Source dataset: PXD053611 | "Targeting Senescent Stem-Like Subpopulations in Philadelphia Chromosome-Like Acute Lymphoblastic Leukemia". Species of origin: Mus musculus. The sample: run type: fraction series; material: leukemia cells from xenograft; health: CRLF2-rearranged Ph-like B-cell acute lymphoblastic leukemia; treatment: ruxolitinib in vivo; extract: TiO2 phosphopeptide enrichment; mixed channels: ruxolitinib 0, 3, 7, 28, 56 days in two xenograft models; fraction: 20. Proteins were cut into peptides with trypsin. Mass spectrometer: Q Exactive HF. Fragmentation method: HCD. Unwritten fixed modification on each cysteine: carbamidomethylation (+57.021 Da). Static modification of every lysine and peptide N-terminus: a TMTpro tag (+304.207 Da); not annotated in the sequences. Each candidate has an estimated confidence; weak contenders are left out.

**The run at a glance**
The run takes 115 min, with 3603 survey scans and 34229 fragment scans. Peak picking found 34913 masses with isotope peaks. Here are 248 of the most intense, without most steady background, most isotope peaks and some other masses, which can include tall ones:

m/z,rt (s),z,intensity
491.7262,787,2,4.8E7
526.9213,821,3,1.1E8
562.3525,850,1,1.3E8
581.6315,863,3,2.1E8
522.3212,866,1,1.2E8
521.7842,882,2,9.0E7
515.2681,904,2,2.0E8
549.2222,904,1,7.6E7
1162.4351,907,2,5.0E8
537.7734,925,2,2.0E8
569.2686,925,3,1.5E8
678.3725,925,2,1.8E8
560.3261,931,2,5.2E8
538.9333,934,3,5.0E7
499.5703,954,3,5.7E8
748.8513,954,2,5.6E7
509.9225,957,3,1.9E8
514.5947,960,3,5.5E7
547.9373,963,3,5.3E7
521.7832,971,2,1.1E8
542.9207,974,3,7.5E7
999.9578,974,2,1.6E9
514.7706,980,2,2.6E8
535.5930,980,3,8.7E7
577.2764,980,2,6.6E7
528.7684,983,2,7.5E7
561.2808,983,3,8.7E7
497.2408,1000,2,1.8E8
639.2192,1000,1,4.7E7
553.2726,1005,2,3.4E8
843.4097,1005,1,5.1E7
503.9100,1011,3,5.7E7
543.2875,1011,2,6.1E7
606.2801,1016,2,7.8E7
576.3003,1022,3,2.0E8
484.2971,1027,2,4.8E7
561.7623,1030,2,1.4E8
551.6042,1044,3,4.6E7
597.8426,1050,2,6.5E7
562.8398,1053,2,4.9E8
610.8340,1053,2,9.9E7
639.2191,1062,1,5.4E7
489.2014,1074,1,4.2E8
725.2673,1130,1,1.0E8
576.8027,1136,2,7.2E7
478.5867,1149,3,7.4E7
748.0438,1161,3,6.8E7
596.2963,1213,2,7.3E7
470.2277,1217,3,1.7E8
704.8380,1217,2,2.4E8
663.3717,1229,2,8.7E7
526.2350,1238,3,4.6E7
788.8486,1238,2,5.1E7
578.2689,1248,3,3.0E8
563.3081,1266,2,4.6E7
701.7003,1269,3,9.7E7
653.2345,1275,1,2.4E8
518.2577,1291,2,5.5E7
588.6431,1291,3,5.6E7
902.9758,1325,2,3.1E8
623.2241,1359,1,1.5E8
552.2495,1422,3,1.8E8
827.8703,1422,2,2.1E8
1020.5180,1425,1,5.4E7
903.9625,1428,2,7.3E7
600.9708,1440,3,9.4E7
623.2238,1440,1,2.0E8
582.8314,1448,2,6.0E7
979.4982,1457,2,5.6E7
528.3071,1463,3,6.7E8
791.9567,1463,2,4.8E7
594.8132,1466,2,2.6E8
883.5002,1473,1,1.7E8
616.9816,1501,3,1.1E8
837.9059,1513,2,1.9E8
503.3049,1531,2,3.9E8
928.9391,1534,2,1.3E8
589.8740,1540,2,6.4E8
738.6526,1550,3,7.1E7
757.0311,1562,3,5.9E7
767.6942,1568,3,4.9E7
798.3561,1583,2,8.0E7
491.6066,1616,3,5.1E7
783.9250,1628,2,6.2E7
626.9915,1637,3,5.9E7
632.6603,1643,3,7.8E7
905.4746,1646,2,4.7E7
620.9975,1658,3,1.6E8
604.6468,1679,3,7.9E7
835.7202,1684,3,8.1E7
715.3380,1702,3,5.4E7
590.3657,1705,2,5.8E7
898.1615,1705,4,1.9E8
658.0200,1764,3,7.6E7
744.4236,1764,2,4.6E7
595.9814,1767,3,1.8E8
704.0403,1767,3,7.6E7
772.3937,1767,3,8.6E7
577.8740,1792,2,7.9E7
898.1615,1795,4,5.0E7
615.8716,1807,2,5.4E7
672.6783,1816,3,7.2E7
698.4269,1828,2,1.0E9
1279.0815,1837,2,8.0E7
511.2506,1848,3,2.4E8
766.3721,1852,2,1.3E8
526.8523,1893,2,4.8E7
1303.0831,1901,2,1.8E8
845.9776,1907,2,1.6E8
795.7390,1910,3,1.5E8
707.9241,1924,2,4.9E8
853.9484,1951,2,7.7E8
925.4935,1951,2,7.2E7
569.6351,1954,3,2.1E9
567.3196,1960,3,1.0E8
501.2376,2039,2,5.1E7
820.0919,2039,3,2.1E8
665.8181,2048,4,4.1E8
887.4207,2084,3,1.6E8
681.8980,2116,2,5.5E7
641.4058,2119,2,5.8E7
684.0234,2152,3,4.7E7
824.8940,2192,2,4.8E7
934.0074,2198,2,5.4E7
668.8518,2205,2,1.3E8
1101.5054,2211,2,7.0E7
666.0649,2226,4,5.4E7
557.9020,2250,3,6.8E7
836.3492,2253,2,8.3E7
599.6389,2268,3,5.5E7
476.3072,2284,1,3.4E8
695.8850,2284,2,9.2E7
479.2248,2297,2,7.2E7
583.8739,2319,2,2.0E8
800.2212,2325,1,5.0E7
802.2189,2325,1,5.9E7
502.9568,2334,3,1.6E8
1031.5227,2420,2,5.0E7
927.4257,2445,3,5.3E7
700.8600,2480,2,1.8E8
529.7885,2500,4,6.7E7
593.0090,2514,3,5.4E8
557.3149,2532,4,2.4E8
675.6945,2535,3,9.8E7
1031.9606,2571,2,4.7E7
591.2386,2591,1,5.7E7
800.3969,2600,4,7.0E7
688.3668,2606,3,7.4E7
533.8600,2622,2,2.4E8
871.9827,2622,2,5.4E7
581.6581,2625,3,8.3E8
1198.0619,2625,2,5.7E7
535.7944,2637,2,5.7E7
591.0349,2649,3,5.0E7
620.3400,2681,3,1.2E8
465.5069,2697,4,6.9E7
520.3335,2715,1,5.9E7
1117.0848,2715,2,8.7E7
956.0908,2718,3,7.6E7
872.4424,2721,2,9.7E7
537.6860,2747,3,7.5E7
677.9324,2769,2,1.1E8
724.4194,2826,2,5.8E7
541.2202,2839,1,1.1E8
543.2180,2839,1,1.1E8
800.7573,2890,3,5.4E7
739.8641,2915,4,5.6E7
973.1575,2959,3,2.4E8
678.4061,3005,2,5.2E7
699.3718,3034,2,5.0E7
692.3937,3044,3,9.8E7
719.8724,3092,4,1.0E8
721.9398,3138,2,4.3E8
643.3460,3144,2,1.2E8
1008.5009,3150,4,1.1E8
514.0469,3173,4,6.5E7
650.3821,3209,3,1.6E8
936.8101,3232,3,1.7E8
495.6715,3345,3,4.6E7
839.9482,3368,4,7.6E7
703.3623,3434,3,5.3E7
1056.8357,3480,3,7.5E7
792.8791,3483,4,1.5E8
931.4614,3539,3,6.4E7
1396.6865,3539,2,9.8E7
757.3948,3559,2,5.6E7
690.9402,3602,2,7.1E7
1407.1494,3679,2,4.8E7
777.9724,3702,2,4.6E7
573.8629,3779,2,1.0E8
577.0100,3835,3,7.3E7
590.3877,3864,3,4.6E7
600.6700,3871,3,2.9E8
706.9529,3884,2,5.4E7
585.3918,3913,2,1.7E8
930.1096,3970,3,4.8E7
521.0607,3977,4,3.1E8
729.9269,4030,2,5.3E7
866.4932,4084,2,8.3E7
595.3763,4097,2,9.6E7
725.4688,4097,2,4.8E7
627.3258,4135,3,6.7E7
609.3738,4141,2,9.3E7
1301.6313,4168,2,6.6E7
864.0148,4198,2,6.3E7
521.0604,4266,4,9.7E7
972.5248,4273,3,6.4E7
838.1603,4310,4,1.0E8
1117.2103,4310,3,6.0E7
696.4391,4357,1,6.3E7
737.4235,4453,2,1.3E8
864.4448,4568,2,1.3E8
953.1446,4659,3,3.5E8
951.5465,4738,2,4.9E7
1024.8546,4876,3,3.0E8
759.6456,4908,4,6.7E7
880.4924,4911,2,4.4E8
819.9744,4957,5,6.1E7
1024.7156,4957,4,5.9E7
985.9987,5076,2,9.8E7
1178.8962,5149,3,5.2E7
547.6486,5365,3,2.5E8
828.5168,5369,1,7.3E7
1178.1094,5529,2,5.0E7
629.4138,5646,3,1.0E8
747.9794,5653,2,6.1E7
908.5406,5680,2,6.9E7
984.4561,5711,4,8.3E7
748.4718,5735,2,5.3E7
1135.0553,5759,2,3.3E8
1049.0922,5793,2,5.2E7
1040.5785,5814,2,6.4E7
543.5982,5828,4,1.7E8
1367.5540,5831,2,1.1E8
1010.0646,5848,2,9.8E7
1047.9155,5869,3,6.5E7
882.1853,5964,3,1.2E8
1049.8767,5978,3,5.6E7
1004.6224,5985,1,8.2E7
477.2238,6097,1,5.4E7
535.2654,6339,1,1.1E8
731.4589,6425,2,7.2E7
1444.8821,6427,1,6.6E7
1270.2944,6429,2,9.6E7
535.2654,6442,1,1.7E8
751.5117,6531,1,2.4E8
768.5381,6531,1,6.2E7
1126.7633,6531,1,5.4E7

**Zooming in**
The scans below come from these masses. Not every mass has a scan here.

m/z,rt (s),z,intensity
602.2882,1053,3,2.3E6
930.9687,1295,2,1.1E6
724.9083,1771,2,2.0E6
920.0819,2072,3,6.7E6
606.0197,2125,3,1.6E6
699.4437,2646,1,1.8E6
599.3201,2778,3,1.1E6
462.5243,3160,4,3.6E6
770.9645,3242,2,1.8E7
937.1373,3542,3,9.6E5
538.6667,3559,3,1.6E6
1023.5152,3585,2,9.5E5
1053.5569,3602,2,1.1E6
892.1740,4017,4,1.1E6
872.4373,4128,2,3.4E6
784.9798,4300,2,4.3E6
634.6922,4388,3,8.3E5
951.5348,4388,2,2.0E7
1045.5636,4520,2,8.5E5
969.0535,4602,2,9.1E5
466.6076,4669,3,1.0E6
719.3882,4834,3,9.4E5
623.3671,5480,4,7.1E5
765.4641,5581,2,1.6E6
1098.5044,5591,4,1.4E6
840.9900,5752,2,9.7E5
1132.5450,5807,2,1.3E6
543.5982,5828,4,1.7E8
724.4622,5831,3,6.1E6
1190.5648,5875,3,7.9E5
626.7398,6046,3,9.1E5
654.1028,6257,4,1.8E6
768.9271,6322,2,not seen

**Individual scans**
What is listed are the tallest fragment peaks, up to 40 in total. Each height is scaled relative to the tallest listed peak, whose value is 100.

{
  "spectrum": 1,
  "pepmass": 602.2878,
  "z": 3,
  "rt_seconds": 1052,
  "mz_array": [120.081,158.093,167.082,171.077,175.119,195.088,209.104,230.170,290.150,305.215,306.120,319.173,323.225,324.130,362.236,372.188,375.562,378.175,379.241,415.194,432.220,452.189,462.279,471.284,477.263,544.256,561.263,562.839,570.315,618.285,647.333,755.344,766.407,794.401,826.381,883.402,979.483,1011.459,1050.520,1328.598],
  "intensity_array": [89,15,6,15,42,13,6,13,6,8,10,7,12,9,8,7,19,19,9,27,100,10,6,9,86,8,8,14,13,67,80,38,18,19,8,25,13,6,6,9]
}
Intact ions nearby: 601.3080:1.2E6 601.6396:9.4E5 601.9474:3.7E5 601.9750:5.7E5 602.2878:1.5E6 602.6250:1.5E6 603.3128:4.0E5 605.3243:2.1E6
Peak labels: imm. F 120.081, y1-NH3 158.093, internal P(+15.99)G 171.077, y1 175.119, internal HG 195.088, internal AH 209.104, cleaved tag 305.215, internal HGE-H2O 306.120, y3 319.173, internal HGE 324.130, b1 362.236, y7++ 378.175, y4-NH3 415.194, y4 432.220, b2 477.263, y5 561.263, y6 618.285, b4 647.333, y7 755.344, a5 766.407, b5 794.401, y8 826.381, y9 883.402, b7 979.483, y10 1011.459, b8 1050.520, y13 1328.598
ID: GDP(+15.99)GFQGAHGEP(+15.99)GSR
Assignment confidence: more likely than not
Runners-up: none close

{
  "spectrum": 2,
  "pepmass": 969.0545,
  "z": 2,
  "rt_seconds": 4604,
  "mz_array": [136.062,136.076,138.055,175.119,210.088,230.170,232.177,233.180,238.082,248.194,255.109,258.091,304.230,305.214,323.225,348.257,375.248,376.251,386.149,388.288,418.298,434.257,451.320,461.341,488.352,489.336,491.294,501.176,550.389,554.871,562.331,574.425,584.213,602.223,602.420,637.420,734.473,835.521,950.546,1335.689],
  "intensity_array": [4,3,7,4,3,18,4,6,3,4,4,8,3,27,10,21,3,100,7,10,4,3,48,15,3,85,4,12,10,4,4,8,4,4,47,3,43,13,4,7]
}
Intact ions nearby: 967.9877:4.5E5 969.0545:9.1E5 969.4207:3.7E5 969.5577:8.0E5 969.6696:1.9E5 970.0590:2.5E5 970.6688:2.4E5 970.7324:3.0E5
Peak labels: internal PC 258.091, cleaved tag 305.214, a1 348.257, b1 376.251, internal PCQ 386.149, y1 451.320, a2 461.341, b2 489.336, internal PCQD 501.176, y2 550.389, a3 574.425, internal PCQDT 602.223, b3 602.420, y3 637.420, y4 734.473, y5 835.521, y6 950.546, y9 1335.689
ID: AILPCQDTPSVK
Assignment confidence: almost certain
Runners-up: none close

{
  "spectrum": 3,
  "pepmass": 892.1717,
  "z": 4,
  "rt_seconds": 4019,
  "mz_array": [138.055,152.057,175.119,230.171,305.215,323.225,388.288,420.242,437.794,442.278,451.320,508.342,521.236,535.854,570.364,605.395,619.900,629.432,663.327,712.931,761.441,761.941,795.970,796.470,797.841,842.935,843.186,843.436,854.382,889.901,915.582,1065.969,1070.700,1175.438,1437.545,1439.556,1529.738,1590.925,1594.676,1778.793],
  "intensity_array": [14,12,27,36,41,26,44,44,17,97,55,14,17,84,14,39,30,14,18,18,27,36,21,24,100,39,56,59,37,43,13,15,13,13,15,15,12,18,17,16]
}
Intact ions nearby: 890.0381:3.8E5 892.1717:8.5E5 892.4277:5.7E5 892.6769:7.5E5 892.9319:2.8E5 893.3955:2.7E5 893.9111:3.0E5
Peak labels: y1 175.119, cleaved tag 305.215, b1 420.242, y5++ 437.794, y4 442.278, y7++ 535.854, y8-H3PO4++ 570.364, y9-H3PO4++ 619.900, internal PVK 629.432, b3 663.327, y11-H3PO4++ 712.931, b10++ 797.841, b11++ 854.382, b12++ 889.901, b16-H3PO4++ 1065.969, y7 1070.700, b10 1594.676, b12 1778.793
ID: DNEEREQNCDLAPS(+79.97)GEVS(+79.97)PVKPLGR with an M+1 precursor
Assignment confidence: almost certain
Runners-up: none close

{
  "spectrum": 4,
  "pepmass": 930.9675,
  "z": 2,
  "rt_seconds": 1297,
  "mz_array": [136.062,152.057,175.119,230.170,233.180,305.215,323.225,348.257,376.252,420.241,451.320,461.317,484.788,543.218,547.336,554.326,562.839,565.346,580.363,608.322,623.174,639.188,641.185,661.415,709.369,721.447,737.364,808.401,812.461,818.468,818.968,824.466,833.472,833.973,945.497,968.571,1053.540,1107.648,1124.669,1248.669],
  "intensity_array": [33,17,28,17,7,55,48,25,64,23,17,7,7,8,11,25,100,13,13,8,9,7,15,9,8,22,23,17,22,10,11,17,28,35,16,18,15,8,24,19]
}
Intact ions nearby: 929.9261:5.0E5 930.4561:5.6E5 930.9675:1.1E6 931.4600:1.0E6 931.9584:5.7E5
Peak labels: cleaved tag 305.215, b1 420.241, y1 451.320, y2 580.363, b3 608.322, a4 709.369, b4 737.364, b5 808.401, y7 1053.540
ID: DTSEAPSSSDEK
Assignment confidence: highly likely
Runners-up: none close

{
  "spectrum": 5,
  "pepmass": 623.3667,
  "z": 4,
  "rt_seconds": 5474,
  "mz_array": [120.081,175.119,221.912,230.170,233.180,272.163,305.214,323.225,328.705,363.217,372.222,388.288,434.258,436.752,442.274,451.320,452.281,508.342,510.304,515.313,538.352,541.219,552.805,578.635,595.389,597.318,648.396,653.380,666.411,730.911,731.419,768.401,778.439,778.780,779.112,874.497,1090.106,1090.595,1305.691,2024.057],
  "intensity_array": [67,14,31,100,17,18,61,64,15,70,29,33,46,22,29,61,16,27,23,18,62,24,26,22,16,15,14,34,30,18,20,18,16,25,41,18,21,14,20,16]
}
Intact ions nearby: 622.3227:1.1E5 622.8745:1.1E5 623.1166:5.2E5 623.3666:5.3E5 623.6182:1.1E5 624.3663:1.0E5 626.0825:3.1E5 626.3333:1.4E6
Peak labels: cleaved tag 305.214, b1 434.258, y1 451.320, b3++ 515.313, y2 538.352, b2 597.318, y3 653.380, y7++ 730.911, y7++ 13C 731.419, y4 768.401
ID: EYKPYKDDSK with an M+1 precursor
Assignment confidence: almost certain
Runners-up: none close

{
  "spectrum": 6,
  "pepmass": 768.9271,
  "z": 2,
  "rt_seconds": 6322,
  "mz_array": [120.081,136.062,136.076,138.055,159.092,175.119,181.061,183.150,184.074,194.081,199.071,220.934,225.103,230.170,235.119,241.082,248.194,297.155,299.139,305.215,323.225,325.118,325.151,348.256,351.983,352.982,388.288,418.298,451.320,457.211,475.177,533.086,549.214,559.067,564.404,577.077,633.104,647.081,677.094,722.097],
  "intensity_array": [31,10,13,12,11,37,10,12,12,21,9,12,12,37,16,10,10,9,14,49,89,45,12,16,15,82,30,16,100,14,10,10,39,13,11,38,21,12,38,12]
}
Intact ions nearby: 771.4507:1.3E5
Peak labels: no assignments
ID: no peptide assigned

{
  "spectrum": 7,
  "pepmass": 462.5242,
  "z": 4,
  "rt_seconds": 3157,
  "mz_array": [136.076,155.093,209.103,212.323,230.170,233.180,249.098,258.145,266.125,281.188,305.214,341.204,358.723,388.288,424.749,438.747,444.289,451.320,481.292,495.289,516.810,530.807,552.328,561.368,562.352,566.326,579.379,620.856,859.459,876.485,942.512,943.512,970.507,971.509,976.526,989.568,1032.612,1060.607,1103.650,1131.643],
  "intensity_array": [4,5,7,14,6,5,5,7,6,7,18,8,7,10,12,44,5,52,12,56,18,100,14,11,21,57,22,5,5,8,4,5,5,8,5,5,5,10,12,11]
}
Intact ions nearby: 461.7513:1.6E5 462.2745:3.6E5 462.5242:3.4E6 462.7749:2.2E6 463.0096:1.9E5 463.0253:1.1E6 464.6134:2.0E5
Peak labels: internal AH 209.103, internal HQ 266.125, cleaved tag 305.214, y3++ 358.723, b5++ 438.747, y1 451.320, b6++ 495.289, b7++ 530.807, y2-H2O 561.368, y2-NH3 562.352, b8++ 566.326, y2 579.379, b5-NH3 859.459, b5 876.485, b6 989.568, a7 1032.612, b7 1060.607, a8 1103.650, b8 1131.643
ID: RAQSELAAHQK
Assignment confidence: almost certain
Runners-up: none close

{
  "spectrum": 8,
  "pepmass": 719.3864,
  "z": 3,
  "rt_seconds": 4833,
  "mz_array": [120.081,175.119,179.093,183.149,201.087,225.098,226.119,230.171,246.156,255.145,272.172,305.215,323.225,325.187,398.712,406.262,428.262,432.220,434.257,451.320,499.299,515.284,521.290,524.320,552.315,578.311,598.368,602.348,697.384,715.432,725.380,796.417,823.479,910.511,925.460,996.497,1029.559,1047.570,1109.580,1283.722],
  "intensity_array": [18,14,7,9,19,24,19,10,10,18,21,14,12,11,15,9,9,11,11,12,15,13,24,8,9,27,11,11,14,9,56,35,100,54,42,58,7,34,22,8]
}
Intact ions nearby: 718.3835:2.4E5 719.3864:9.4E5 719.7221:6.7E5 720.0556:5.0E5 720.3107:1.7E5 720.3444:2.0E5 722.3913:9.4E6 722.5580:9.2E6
Peak labels: imm. F 120.081, y1 175.119, internal AE 201.087, internal HS 225.098, internal PQ 226.119, y2-NH3 255.145, y2 272.172, cleaved tag 305.215, internal PQV 325.187, b1 406.262, y4 428.262, y5 499.299, y10-H2O++ 515.284, b2 521.290, internal PQVAGV 552.315, b3 578.311, y6 598.368, a4 697.384, b4 725.380, b5 796.417, y8 823.479, y9 910.511, b6 925.460, b7 996.497, y10-H2O 1029.559, y10 1047.570, b8 1109.580
ID: TDGFAEAIHSPQVAGVPR
Assignment confidence: almost certain
Runners-up: none close

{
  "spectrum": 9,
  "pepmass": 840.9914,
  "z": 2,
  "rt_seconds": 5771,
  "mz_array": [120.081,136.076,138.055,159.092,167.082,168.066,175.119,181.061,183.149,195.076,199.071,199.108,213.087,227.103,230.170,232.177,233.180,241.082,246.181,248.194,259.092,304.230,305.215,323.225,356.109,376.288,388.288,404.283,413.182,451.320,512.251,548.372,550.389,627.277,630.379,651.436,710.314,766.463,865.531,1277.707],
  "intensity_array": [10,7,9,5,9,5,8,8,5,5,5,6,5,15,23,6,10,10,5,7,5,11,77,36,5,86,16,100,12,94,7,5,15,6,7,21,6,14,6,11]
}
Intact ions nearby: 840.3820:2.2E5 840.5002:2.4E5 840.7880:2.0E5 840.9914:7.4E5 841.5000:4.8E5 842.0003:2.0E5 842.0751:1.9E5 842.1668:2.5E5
Peak labels: imm. W 159.092, internal PE-CO 199.108, internal PE 227.103, cleaved tag 305.215, a1 376.288, b1 404.283, internal PEW 413.182, y1 451.320, internal PEWV 512.251, y2 550.389, internal PEWVD 627.277, b3 630.379, y3 651.436, y4 766.463, y5 865.531, y8 1277.707
ID: VPEWVDTVK
Assignment confidence: highly likely
Runners-up: none close

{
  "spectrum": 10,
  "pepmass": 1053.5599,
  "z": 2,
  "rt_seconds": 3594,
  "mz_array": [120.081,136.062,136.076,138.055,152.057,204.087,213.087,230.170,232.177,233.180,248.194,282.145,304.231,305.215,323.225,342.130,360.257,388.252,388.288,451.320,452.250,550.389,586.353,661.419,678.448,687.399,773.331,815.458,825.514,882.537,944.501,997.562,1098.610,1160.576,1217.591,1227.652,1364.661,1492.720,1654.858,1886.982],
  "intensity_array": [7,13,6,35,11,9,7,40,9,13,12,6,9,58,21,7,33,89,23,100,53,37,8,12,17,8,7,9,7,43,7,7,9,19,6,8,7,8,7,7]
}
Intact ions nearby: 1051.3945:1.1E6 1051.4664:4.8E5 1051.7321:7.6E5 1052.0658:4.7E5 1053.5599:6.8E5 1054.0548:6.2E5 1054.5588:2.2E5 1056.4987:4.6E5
Peak labels: imm. F 120.081, cleaved tag 305.215, y1 451.320, b1 452.250, y2 550.389, b3-CH4SO 586.353, y3-NH3 661.419, y3 678.448, b4-CH4SO 687.399, b5-CH4SO 815.458, y4 825.514, y5 882.537, b6-CH4SO 944.501, y6 997.562, y7 1098.610, b8-CH4SO 1160.576, b9-CH4SO 1217.591, y8 1227.652, b10-CH4SO 1364.661, b11-CH4SO 1492.720, y12 1654.858
ID: M(+15.99)PTTQETDGFQVK
Assignment confidence: almost certain
Runners-up: none close

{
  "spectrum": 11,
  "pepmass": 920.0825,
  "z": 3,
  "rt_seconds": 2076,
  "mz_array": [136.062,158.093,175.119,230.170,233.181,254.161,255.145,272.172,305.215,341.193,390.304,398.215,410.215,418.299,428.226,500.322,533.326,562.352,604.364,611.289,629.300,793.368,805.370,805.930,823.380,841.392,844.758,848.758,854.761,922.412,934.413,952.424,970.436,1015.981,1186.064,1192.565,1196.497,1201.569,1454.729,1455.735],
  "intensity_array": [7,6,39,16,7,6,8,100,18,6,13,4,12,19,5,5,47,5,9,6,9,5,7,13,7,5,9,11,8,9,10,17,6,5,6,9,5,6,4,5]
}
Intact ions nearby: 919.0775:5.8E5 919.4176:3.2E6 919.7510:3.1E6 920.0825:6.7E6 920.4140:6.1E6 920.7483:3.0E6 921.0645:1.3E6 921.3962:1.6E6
Peak labels: no assignments
ID: no reliable match

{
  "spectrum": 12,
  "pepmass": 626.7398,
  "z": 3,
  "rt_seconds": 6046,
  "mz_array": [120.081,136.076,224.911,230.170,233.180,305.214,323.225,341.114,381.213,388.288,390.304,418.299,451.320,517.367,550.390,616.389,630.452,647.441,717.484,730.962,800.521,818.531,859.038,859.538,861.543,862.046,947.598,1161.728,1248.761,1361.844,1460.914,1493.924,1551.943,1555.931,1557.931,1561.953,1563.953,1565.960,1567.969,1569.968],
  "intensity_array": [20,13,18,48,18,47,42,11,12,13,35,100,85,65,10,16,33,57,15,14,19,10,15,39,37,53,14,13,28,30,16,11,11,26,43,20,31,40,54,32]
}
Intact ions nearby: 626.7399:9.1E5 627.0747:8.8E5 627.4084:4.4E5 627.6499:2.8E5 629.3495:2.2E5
Peak labels: cleaved tag 305.214, a1 390.304, b1 418.299, y1 451.320, b2 517.367, y2 550.390, b9++ 616.389, b3 630.452, y3 647.441, b4 717.484, y11++ 730.962, b5-H2O 800.521, b5 818.531, y6 947.598, y8 1161.728, y9 1248.761, y10 1361.844, y11 1460.914
ID: LVLSTLSGRPVK
Assignment confidence: almost certain
Runners-up: none close

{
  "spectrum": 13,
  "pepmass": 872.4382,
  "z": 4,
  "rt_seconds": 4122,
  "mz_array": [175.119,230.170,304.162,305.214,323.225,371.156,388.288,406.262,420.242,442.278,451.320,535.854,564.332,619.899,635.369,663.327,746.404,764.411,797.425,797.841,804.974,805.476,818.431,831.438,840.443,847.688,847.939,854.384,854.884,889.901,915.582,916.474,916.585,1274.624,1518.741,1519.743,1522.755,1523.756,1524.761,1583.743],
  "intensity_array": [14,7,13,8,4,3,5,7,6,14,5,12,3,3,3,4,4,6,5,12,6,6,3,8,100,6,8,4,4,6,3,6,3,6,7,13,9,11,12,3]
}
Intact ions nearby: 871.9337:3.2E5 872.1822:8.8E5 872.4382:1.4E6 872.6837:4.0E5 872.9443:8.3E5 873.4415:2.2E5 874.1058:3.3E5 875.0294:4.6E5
Peak labels: y1 175.119, cleaved tag 305.214, internal PSGE 371.156, b1 420.242, y4 442.278, y7++ 535.854, y9-H3PO4++ 619.899, b3 663.327, b10++ 797.841, y13-H3PO4++ 804.974, y13-H3PO4++ 13C 805.476, b11++ 854.384, b11++ 13C 854.884, b12++ 889.901
ID: DNEEREQNCDLAPSGEVS(+79.97)PVKPLGR with an M+2 precursor
Assignment confidence: highly likely
Runners-up: none close

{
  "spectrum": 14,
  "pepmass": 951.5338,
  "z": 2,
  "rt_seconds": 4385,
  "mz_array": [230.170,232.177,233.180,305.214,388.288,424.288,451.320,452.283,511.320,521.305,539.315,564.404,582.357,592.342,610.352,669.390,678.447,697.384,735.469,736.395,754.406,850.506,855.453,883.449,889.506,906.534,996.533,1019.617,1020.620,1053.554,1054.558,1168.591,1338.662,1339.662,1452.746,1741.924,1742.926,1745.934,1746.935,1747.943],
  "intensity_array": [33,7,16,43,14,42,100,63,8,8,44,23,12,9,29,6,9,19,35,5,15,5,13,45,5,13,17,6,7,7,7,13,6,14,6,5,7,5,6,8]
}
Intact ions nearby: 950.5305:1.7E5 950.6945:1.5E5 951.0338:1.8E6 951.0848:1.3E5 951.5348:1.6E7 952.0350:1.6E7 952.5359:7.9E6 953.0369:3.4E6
Peak labels: cleaved tag 305.214, a1 424.288, y1 451.320, b1 452.283, a2 511.320, b2-H2O 521.305, b2 539.315, y2 564.404, a3 582.357, b3-H2O 592.342, b3 610.352, a4 669.390, y3 678.447, b4 697.384, y4 735.469, b5-H2O 736.395, b5 754.406, a6 855.453, b6 883.449, y6-NH3 889.506, y6 906.534, b7 996.533, y7 1019.617, y7 13C 1020.620, b8 1053.554, b8 13C 1054.558, b11 1338.662
ID: FSASGELGNGNIK
Assignment confidence: almost certain
Runners-up: none close

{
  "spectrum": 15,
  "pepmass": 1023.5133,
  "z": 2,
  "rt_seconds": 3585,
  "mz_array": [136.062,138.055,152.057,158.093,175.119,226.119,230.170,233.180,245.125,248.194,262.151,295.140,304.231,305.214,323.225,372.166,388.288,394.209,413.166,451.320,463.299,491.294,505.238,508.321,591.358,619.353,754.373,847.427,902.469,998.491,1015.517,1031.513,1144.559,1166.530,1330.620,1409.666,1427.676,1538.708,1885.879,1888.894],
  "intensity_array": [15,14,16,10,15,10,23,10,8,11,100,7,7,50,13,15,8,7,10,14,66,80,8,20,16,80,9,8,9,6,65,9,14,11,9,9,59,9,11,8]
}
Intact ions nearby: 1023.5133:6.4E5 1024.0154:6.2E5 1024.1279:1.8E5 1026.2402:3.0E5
Peak labels: y1-NH3 158.093, y1 175.119, internal QP 226.119, y2-NH3 245.125, y2 262.151, cleaved tag 305.214, internal PGEE 413.166, a1 463.299, b1 491.294, y4 505.238, a2 591.358, b2 619.353, y8 847.427, b5 902.469, y10-NH3 998.491, y10 1015.517, b6 1031.513, y11 1144.559, y13 1330.620, y14-H2O 1409.666, y14 1427.676, y15-NH3 1538.708
ID: WQPGEEPAGSVVQDSR
Assignment confidence: almost certain
Runners-up: none close

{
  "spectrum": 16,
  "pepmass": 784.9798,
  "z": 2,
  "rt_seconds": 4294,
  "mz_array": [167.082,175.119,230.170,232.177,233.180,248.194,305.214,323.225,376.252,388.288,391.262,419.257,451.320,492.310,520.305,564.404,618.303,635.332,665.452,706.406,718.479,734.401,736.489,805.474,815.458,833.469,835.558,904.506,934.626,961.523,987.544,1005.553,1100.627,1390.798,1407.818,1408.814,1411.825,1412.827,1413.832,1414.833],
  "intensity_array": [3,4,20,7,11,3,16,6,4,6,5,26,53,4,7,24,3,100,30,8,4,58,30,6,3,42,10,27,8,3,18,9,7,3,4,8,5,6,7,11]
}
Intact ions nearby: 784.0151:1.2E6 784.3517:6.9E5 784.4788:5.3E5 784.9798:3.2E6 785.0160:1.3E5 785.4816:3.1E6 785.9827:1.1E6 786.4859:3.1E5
Peak labels: cleaved tag 305.214, a1 391.262, b1 419.257, y1 451.320, a2 492.310, b2 520.305, y2 564.404, b3-NH3 618.303, b3 635.332, y3 665.452, a4 706.406, y4-H2O 718.479, b4 734.401, y4 736.489, a5 805.474, b5-H2O 815.458, b5 833.469, y5 835.558, b6 904.506, y6 934.626, b7-H2O 987.544, b7 1005.553, b8-H2O 1100.627
ID: NTDVVATLK
Assignment confidence: almost certain
Runners-up: none close

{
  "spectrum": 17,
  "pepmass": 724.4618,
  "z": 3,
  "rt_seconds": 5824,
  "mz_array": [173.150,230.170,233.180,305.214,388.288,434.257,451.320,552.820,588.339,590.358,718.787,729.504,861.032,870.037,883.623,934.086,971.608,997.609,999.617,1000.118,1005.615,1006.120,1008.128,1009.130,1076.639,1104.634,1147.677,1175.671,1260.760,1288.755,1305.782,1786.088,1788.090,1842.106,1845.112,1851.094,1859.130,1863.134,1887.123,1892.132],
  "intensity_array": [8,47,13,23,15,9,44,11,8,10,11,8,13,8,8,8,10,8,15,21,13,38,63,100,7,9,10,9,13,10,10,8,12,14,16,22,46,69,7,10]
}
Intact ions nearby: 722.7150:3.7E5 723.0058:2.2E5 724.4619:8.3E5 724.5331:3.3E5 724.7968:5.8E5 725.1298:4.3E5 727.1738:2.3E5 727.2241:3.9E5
Peak labels: cleaved tag 305.214, b1 434.257, y1 451.320, b8++ 552.820, b9++ 588.339, b2 590.358, p-NH3+++ 718.787, b11++ 861.032, y2 883.623, a8 1076.639, b8 1104.634, a9 1147.677, b9 1175.671, a10 1260.760, b10 1288.755
ID: ERSGVSLAALKK
Assignment confidence: almost certain
Runners-up: none close

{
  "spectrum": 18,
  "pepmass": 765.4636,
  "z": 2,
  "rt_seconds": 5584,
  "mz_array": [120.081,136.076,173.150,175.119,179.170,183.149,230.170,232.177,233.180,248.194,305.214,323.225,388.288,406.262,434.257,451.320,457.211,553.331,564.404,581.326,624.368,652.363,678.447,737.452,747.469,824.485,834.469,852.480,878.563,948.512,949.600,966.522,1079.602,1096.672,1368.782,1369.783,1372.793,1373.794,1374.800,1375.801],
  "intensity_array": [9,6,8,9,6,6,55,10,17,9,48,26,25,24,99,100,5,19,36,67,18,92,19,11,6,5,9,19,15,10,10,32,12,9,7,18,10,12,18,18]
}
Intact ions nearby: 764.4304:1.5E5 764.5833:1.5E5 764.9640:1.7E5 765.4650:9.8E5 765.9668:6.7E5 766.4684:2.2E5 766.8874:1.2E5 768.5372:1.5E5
Peak labels: imm. F 120.081, cleaved tag 305.214, a1 406.262, b1 434.257, y1 451.320, a2 553.331, y2 564.404, b2 581.326, a3 624.368, b3 652.363, y3 678.447, y4-H2O 747.469, a5 824.485, b5-H2O 834.469, b5 852.480, y5 878.563, b6-H2O 948.512, y6 949.600, b6 966.522, b7 1079.602, y7 1096.672
ID: EFALSNLK
Assignment confidence: almost certain
Runners-up: none close

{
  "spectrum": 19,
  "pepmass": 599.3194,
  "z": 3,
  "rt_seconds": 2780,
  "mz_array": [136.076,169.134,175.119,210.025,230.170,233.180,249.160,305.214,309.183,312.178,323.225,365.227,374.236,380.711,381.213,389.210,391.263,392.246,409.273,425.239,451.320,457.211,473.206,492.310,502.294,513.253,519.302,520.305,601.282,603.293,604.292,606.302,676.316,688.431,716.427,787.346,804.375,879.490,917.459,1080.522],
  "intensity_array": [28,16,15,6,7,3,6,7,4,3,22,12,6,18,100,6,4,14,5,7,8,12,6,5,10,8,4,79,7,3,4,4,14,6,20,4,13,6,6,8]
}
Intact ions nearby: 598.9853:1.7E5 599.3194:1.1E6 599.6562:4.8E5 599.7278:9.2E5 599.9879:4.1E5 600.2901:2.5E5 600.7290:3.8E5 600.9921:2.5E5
Peak labels: imm. Y 136.076, y1 175.119, cleaved tag 305.214, y2 312.178, b1 392.246, a2 492.310, b2-H2O 502.294, y4 513.253, b2 520.305, y5 676.316, a4 688.431, b4 716.427, y6-NH3 787.346, y6 804.375, b5 879.490, y7 917.459, y8 1080.522
ID: SQPVYIQYSNHR
Assignment confidence: almost certain
Runners-up: none close

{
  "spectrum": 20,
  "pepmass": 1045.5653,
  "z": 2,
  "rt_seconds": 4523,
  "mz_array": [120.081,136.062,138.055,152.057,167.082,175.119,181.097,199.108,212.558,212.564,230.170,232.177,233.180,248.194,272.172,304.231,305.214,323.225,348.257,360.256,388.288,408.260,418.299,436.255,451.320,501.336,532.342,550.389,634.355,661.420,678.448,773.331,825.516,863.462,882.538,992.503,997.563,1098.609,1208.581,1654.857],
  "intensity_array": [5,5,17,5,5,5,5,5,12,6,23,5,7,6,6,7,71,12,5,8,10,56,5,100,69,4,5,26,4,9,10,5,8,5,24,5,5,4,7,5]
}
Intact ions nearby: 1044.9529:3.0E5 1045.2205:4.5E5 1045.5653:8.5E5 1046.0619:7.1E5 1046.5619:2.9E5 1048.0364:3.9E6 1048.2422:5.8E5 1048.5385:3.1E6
Compared with scan 10, this peptide measures about 15.99 Da lighter. The peaks in common include that scan's y1, y2, y3, y4, y5, y6, y7 and y12. Moved by the same mass: that scan's b1 to 436.255.
Peak labels: imm. F 120.081, internal PT-H2O 181.097, internal PT 199.108, cleaved tag 305.214, a1 408.260, b1 436.255, y1 451.320, y2 550.389, b3 634.355, y3-NH3 661.420, y3 678.448, y4 825.516, b5 863.462, y5 882.538, b6 992.503, y6 997.563, y7 1098.609, b8 1208.581, y12 1654.857
ID: MPTTQETDGFQVK
Assignment confidence: highly likely
Runners-up: none close

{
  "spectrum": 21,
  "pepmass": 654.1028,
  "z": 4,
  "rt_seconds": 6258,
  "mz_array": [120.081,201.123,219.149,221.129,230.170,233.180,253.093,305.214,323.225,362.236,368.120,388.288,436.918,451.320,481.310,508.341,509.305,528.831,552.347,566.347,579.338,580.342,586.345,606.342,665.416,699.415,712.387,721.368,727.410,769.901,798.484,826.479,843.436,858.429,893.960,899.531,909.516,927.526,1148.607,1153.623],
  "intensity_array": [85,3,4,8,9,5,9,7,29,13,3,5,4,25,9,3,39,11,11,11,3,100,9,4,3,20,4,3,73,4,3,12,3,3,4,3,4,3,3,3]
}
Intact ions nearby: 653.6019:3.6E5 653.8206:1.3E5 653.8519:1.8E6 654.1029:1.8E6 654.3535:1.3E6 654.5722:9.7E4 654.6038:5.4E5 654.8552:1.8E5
Peak labels: cleaved tag 305.214, y1 451.320, y2 566.347, b5++ 586.345, y9++ 721.368, y10++ 769.901
ID: KGIS(+79.97)PMNRPPLS(+79.97)DK with an M+1 precursor
Assignment confidence: about even
Runners-up: none close

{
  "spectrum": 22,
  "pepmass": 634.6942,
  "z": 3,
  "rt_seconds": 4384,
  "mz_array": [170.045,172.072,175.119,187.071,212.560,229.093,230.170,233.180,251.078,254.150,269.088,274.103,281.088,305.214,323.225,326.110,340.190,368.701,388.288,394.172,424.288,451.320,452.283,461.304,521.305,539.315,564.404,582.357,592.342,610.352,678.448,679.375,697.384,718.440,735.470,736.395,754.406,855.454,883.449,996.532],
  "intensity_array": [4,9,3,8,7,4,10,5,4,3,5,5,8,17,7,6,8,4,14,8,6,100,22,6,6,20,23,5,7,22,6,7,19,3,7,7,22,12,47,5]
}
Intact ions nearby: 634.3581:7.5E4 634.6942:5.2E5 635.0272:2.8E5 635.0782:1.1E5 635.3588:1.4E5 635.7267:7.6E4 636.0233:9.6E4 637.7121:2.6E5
Same neutral mass as scan 14, in a different charge state and at about the same time. The peaks in common include that scan's b4, b5, b6, b7, y1, y2, y3 and y4.
Peak labels: internal GN 172.072, internal GE 187.071, internal GNG 229.093, internal SGE 274.103, cleaved tag 305.214, a1 424.288, y1 451.320, b1 452.283, b2-H2O 521.305, b2 539.315, y2 564.404, a3 582.357, b3-H2O 592.342, b3 610.352, y3 678.448, b4-H2O 679.375, b4 697.384, y4-NH3 718.440, y4 735.470, b5-H2O 736.395, b5 754.406, a6 855.454, b6 883.449, b7 996.532
ID: FSASGELGNGNIK
Assignment confidence: almost certain
Runners-up: none close

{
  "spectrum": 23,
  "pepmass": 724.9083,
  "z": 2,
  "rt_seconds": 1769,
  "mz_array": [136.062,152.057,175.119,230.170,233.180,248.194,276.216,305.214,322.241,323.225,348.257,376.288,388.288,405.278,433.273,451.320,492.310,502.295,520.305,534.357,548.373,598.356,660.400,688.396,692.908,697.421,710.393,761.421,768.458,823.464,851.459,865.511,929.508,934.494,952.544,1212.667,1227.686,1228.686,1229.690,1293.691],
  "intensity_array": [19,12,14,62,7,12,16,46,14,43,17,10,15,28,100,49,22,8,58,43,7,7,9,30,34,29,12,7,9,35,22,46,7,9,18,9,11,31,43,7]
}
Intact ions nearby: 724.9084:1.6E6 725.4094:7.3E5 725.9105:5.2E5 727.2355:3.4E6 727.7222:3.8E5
Peak labels: cleaved tag 305.214, a1 405.278, b1 433.273, y1 451.320, a2 492.310, b2-H2O 502.295, b2 520.305, y2-CH4SO 534.357, y2 598.356, a4 660.400, b4 688.396, p-CH4SO++ 692.908, y3-CH4SO 697.421, y3 761.421, y4-CH4SO 768.458, a5 823.464, b5 851.459, y5-CH4SO 865.511, y5 929.508, b6-CH4SO 934.494, y6-CH4SO 952.544
ID: QSPAYM(+15.99)K
Assignment confidence: almost certain
Runners-up: none close

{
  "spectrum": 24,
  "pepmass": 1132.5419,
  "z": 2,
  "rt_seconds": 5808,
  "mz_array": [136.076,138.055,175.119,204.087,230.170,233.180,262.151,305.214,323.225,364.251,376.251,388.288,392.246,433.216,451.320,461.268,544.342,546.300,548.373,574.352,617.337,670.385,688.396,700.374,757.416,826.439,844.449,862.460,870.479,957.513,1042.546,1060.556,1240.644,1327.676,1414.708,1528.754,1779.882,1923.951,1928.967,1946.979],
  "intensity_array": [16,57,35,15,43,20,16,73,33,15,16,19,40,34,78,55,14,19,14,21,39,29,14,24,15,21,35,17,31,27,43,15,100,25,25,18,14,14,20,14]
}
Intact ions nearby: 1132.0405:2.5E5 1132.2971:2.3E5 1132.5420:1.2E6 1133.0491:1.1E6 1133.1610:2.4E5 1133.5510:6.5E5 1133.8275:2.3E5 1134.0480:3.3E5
Peak labels: y1 175.119, y2 262.151, cleaved tag 305.214, a1 364.251, b1 392.246, y4 433.216, b2-H3PO4 461.268, y5 546.300, b3-H3PO4 574.352, y6 617.337, b4-H3PO4 688.396, y7-CH4SO 700.374, b6-H3PO4 862.460, y9-CH4SO 870.479, y10-CH4SO 957.513, y12-CH4SO 1240.644, y13-CH4SO 1327.676, y14-CH4SO 1414.708, y15-CH4SO 1528.754
ID: SS(+79.97)LNSSPWSGLM(+15.99)ALGNSR
Assignment confidence: highly likely
Runners-up: none close

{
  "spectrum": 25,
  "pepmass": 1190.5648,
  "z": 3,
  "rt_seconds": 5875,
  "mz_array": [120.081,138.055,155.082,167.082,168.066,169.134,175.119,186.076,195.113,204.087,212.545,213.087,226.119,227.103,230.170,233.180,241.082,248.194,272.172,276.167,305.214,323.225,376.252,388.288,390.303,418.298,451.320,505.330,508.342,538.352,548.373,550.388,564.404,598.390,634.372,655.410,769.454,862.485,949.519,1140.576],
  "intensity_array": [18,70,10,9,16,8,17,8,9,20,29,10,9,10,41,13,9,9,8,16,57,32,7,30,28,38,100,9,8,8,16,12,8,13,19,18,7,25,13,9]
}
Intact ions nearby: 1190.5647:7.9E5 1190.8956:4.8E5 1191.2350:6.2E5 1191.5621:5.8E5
Peak labels: imm. F 120.081, cleaved tag 305.214, a1 390.303, b1 418.298, y1 451.320, b2 505.330, y2 598.390, b3 634.372, y3 655.410, y4 769.454, b5 862.485, b6 949.519, y7 1140.576
ID: ISELDSMMSESDNSKS(+79.97)PCNNGFK
Assignment confidence: about even
Runners-up: ISELDSMMS(+79.97)ESDNSKSPCNNGFK - less likely; ISELDSMMSES(+79.97)DNSKSPCNNGFK - less likely; ISELDSMMSESDNS(+79.97)KSPCNNGFK - less likely

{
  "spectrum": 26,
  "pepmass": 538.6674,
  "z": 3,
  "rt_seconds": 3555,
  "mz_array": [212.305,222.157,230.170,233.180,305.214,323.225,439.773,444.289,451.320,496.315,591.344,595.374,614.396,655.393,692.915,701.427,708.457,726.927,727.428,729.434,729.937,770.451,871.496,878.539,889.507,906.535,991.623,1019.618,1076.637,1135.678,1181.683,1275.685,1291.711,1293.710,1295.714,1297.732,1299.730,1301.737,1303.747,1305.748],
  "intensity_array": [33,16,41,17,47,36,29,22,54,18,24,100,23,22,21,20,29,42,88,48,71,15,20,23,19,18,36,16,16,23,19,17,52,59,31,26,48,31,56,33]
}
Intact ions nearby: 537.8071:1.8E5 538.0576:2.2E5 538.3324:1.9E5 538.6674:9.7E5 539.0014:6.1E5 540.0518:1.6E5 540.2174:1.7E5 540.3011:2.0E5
Peak labels: cleaved tag 305.214, y6-H2O++ 439.773, y1 451.320, y3 595.374, b3-NH3 614.396, b4-NH3 701.427, y6-H2O 878.539, a7 991.623, b7 1019.618, b8 1076.637, y9-H2O 1135.678
ID: RLGSTTVGSK
Assignment confidence: highly likely
Runners-up: none close

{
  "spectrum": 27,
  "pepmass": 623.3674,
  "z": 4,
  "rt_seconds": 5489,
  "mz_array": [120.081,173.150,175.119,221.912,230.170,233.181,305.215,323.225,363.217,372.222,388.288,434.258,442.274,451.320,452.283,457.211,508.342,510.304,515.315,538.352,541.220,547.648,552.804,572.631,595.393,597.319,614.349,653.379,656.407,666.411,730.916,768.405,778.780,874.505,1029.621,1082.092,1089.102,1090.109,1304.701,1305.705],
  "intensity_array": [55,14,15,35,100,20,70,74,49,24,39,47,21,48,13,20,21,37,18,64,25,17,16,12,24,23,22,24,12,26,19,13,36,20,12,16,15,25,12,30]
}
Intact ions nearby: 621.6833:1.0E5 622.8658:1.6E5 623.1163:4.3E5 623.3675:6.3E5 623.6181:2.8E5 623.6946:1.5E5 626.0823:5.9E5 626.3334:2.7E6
Peak labels: cleaved tag 305.215, b1 434.258, y1 451.320, b3++ 515.315, y2 538.352, b2 597.319, y3 653.379, y7++ 730.916, y4 768.405, b3 1029.621
ID: EYKPYKDDSK with an M+1 precursor
Assignment confidence: almost certain
Runners-up: none close

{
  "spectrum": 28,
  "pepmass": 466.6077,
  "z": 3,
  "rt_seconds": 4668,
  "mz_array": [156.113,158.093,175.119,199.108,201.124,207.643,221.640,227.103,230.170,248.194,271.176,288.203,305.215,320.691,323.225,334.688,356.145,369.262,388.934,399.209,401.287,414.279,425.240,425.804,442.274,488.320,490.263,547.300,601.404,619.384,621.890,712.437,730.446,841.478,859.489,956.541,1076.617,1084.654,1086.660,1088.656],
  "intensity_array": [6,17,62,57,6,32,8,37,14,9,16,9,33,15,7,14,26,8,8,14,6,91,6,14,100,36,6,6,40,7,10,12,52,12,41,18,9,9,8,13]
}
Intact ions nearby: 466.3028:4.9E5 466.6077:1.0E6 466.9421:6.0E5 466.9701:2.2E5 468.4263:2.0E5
Peak labels: y1-NH3 158.093, y1 175.119, internal PE-CO 199.108, internal LS 201.124, b1++ 221.640, internal PE 227.103, y2-NH3 271.176, y2 288.203, cleaved tag 305.215, b3++ 334.688, internal PEE 356.145, b4++ 399.209, y3 401.287, a1 414.279, b1 442.274, y4 488.320, b6-H2O++ 490.263, y5 601.404, y6-H2O 712.437, y6 730.446, y7-H2O 841.478, y7 859.489, y8 956.541
ID: HPEELSLLR
Assignment confidence: almost certain
Runners-up: none close

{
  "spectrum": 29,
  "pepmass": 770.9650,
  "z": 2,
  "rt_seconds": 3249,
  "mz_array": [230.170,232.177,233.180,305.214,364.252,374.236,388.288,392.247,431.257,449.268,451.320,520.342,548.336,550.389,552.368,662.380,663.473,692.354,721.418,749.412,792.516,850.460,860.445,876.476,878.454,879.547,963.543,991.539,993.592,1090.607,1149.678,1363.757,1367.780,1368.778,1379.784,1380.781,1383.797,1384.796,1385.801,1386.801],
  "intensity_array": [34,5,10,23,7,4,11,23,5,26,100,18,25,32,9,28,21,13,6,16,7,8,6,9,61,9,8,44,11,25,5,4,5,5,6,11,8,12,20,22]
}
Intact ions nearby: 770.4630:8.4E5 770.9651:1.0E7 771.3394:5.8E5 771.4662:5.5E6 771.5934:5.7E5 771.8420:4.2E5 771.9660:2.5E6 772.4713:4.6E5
Peak labels: cleaved tag 305.214, a1 364.252, b1 392.247, b2-H2O 431.257, b2 449.268, y1 451.320, a3 520.342, b3 548.336, y2 550.389, b4 662.380, y3 663.473, a5 721.418, b5 749.412, y4 792.516, a6 850.460, b6-H2O 860.445, b6 878.454, y5 879.547, a7 963.543, b7 991.539, y6 993.592, b8 1090.607, y8 1149.678
ID: SGVNSELVK
Assignment confidence: almost certain
Runners-up: none close

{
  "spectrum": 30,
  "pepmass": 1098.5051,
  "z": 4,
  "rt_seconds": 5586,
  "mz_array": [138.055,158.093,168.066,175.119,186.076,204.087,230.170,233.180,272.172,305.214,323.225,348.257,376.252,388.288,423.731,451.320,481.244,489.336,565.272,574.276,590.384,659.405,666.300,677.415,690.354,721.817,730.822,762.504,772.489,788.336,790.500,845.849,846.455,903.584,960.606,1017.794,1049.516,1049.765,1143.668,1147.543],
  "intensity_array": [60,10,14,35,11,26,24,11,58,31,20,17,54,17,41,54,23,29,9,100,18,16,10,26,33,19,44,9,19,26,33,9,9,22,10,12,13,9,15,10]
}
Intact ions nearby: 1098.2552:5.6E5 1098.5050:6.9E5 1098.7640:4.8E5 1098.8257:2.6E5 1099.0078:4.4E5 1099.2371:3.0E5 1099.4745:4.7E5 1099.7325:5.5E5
Peak labels: y1-NH3 158.093, y1 175.119, cleaved tag 305.214, a1 348.257, b1 376.252, y9++ 423.731, y10++ 481.244, b2 489.336, y12-H2O++ 565.272, y12++ 574.276, b3 590.384, b4-H2O 659.405, y14-H3PO4++ 666.300, b4 677.415, y8 690.354, y15-H3PO4++ 730.822, a5 762.504, b5-H2O 772.489, b5 790.500, y9 846.455, b6 903.584, b7 960.606, b10-H3PO4 1143.668, y12 1147.543
ID: AITSLLGGGS(+79.97)PKNNTAADTEDEES(+79.97)DGEDRGGGTSGVR with an M+2 precursor
Assignment confidence: more likely than not
Runners-up: AITSLLGGGS(+79.97)PKNNTAADT(+79.97)EDEESDGEDRGGGTSGVR with an M+2 precursor - less likely; AITSLLGGGS(+79.97)PKNNT(+79.97)AADTEDEESDGEDRGGGTSGVR with an M+2 precursor - less likely

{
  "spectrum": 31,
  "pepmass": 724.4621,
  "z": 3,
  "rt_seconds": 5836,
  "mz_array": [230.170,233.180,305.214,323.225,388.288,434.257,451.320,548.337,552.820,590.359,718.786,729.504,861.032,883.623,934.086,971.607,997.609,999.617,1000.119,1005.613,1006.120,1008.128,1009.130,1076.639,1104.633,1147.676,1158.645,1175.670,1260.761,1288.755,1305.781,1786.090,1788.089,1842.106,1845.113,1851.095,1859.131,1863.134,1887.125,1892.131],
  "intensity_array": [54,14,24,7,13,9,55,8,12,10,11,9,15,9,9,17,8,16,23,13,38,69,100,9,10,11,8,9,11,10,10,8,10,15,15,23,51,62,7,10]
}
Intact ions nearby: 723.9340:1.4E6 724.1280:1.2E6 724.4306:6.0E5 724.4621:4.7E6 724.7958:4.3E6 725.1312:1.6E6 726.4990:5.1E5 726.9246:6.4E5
Same precursor as scan 17 and at about the same time. The peaks in common include scan 17's b2, b8, b8++, b9, b10, b11++, y1 and y2.
Peak labels: cleaved tag 305.214, b1 434.257, y1 451.320, b8++ 552.820, b2 590.359, p-NH3+++ 718.786, b11++ 861.032, y2 883.623, a8 1076.639, b8 1104.633, a9 1147.676, b9-NH3 1158.645, b9 1175.670, a10 1260.761, b10 1288.755
ID: ERSGVSLAALKK
Assignment confidence: almost certain
Runners-up: none close

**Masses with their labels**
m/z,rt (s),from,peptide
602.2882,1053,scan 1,GDP(+15.99)GFQGAHGEP(+15.99)GSR (uncertain)
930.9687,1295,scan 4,DTSEAPSSSDEK
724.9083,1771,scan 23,QSPAYM(+15.99)K
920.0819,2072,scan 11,unassigned
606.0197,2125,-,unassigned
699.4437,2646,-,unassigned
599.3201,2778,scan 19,SQPVYIQYSNHR
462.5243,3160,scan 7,RAQSELAAHQK
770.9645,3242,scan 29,SGVNSELVK
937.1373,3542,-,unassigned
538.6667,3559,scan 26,RLGSTTVGSK
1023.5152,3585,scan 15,WQPGEEPAGSVVQDSR
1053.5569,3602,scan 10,M(+15.99)PTTQETDGFQVK
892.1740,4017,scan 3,DNEEREQNCDLAPS(+79.97)GEVS(+79.97)PVKPLGR with an M+1 precursor
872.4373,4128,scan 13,DNEEREQNCDLAPSGEVS(+79.97)PVKPLGR with an M+2 precursor
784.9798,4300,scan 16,NTDVVATLK
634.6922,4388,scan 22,FSASGELGNGNIK
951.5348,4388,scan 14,FSASGELGNGNIK
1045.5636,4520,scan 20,MPTTQETDGFQVK
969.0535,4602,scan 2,AILPCQDTPSVK
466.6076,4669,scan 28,HPEELSLLR
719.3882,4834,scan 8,TDGFAEAIHSPQVAGVPR
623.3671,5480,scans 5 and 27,EYKPYKDDSK with an M+1 precursor
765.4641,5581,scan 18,EFALSNLK
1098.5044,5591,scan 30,AITSLLGGGS(+79.97)PKNNTAADTEDEES(+79.97)DGEDRGGGTSGVR with an M+2 precursor (uncertain)
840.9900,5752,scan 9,VPEWVDTVK
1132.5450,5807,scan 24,SS(+79.97)LNSSPWSGLM(+15.99)ALGNSR
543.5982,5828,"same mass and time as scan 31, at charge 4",ERSGVSLAALKK
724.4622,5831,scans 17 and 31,ERSGVSLAALKK
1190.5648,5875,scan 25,ISELDSMMSESDNSKS(+79.97)PCNNGFK (site uncertain)
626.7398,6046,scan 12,LVLSTLSGRPVK
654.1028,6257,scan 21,KGIS(+79.97)PMNRPPLS(+79.97)DK with an M+1 precursor (only a guess)
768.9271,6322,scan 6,unassigned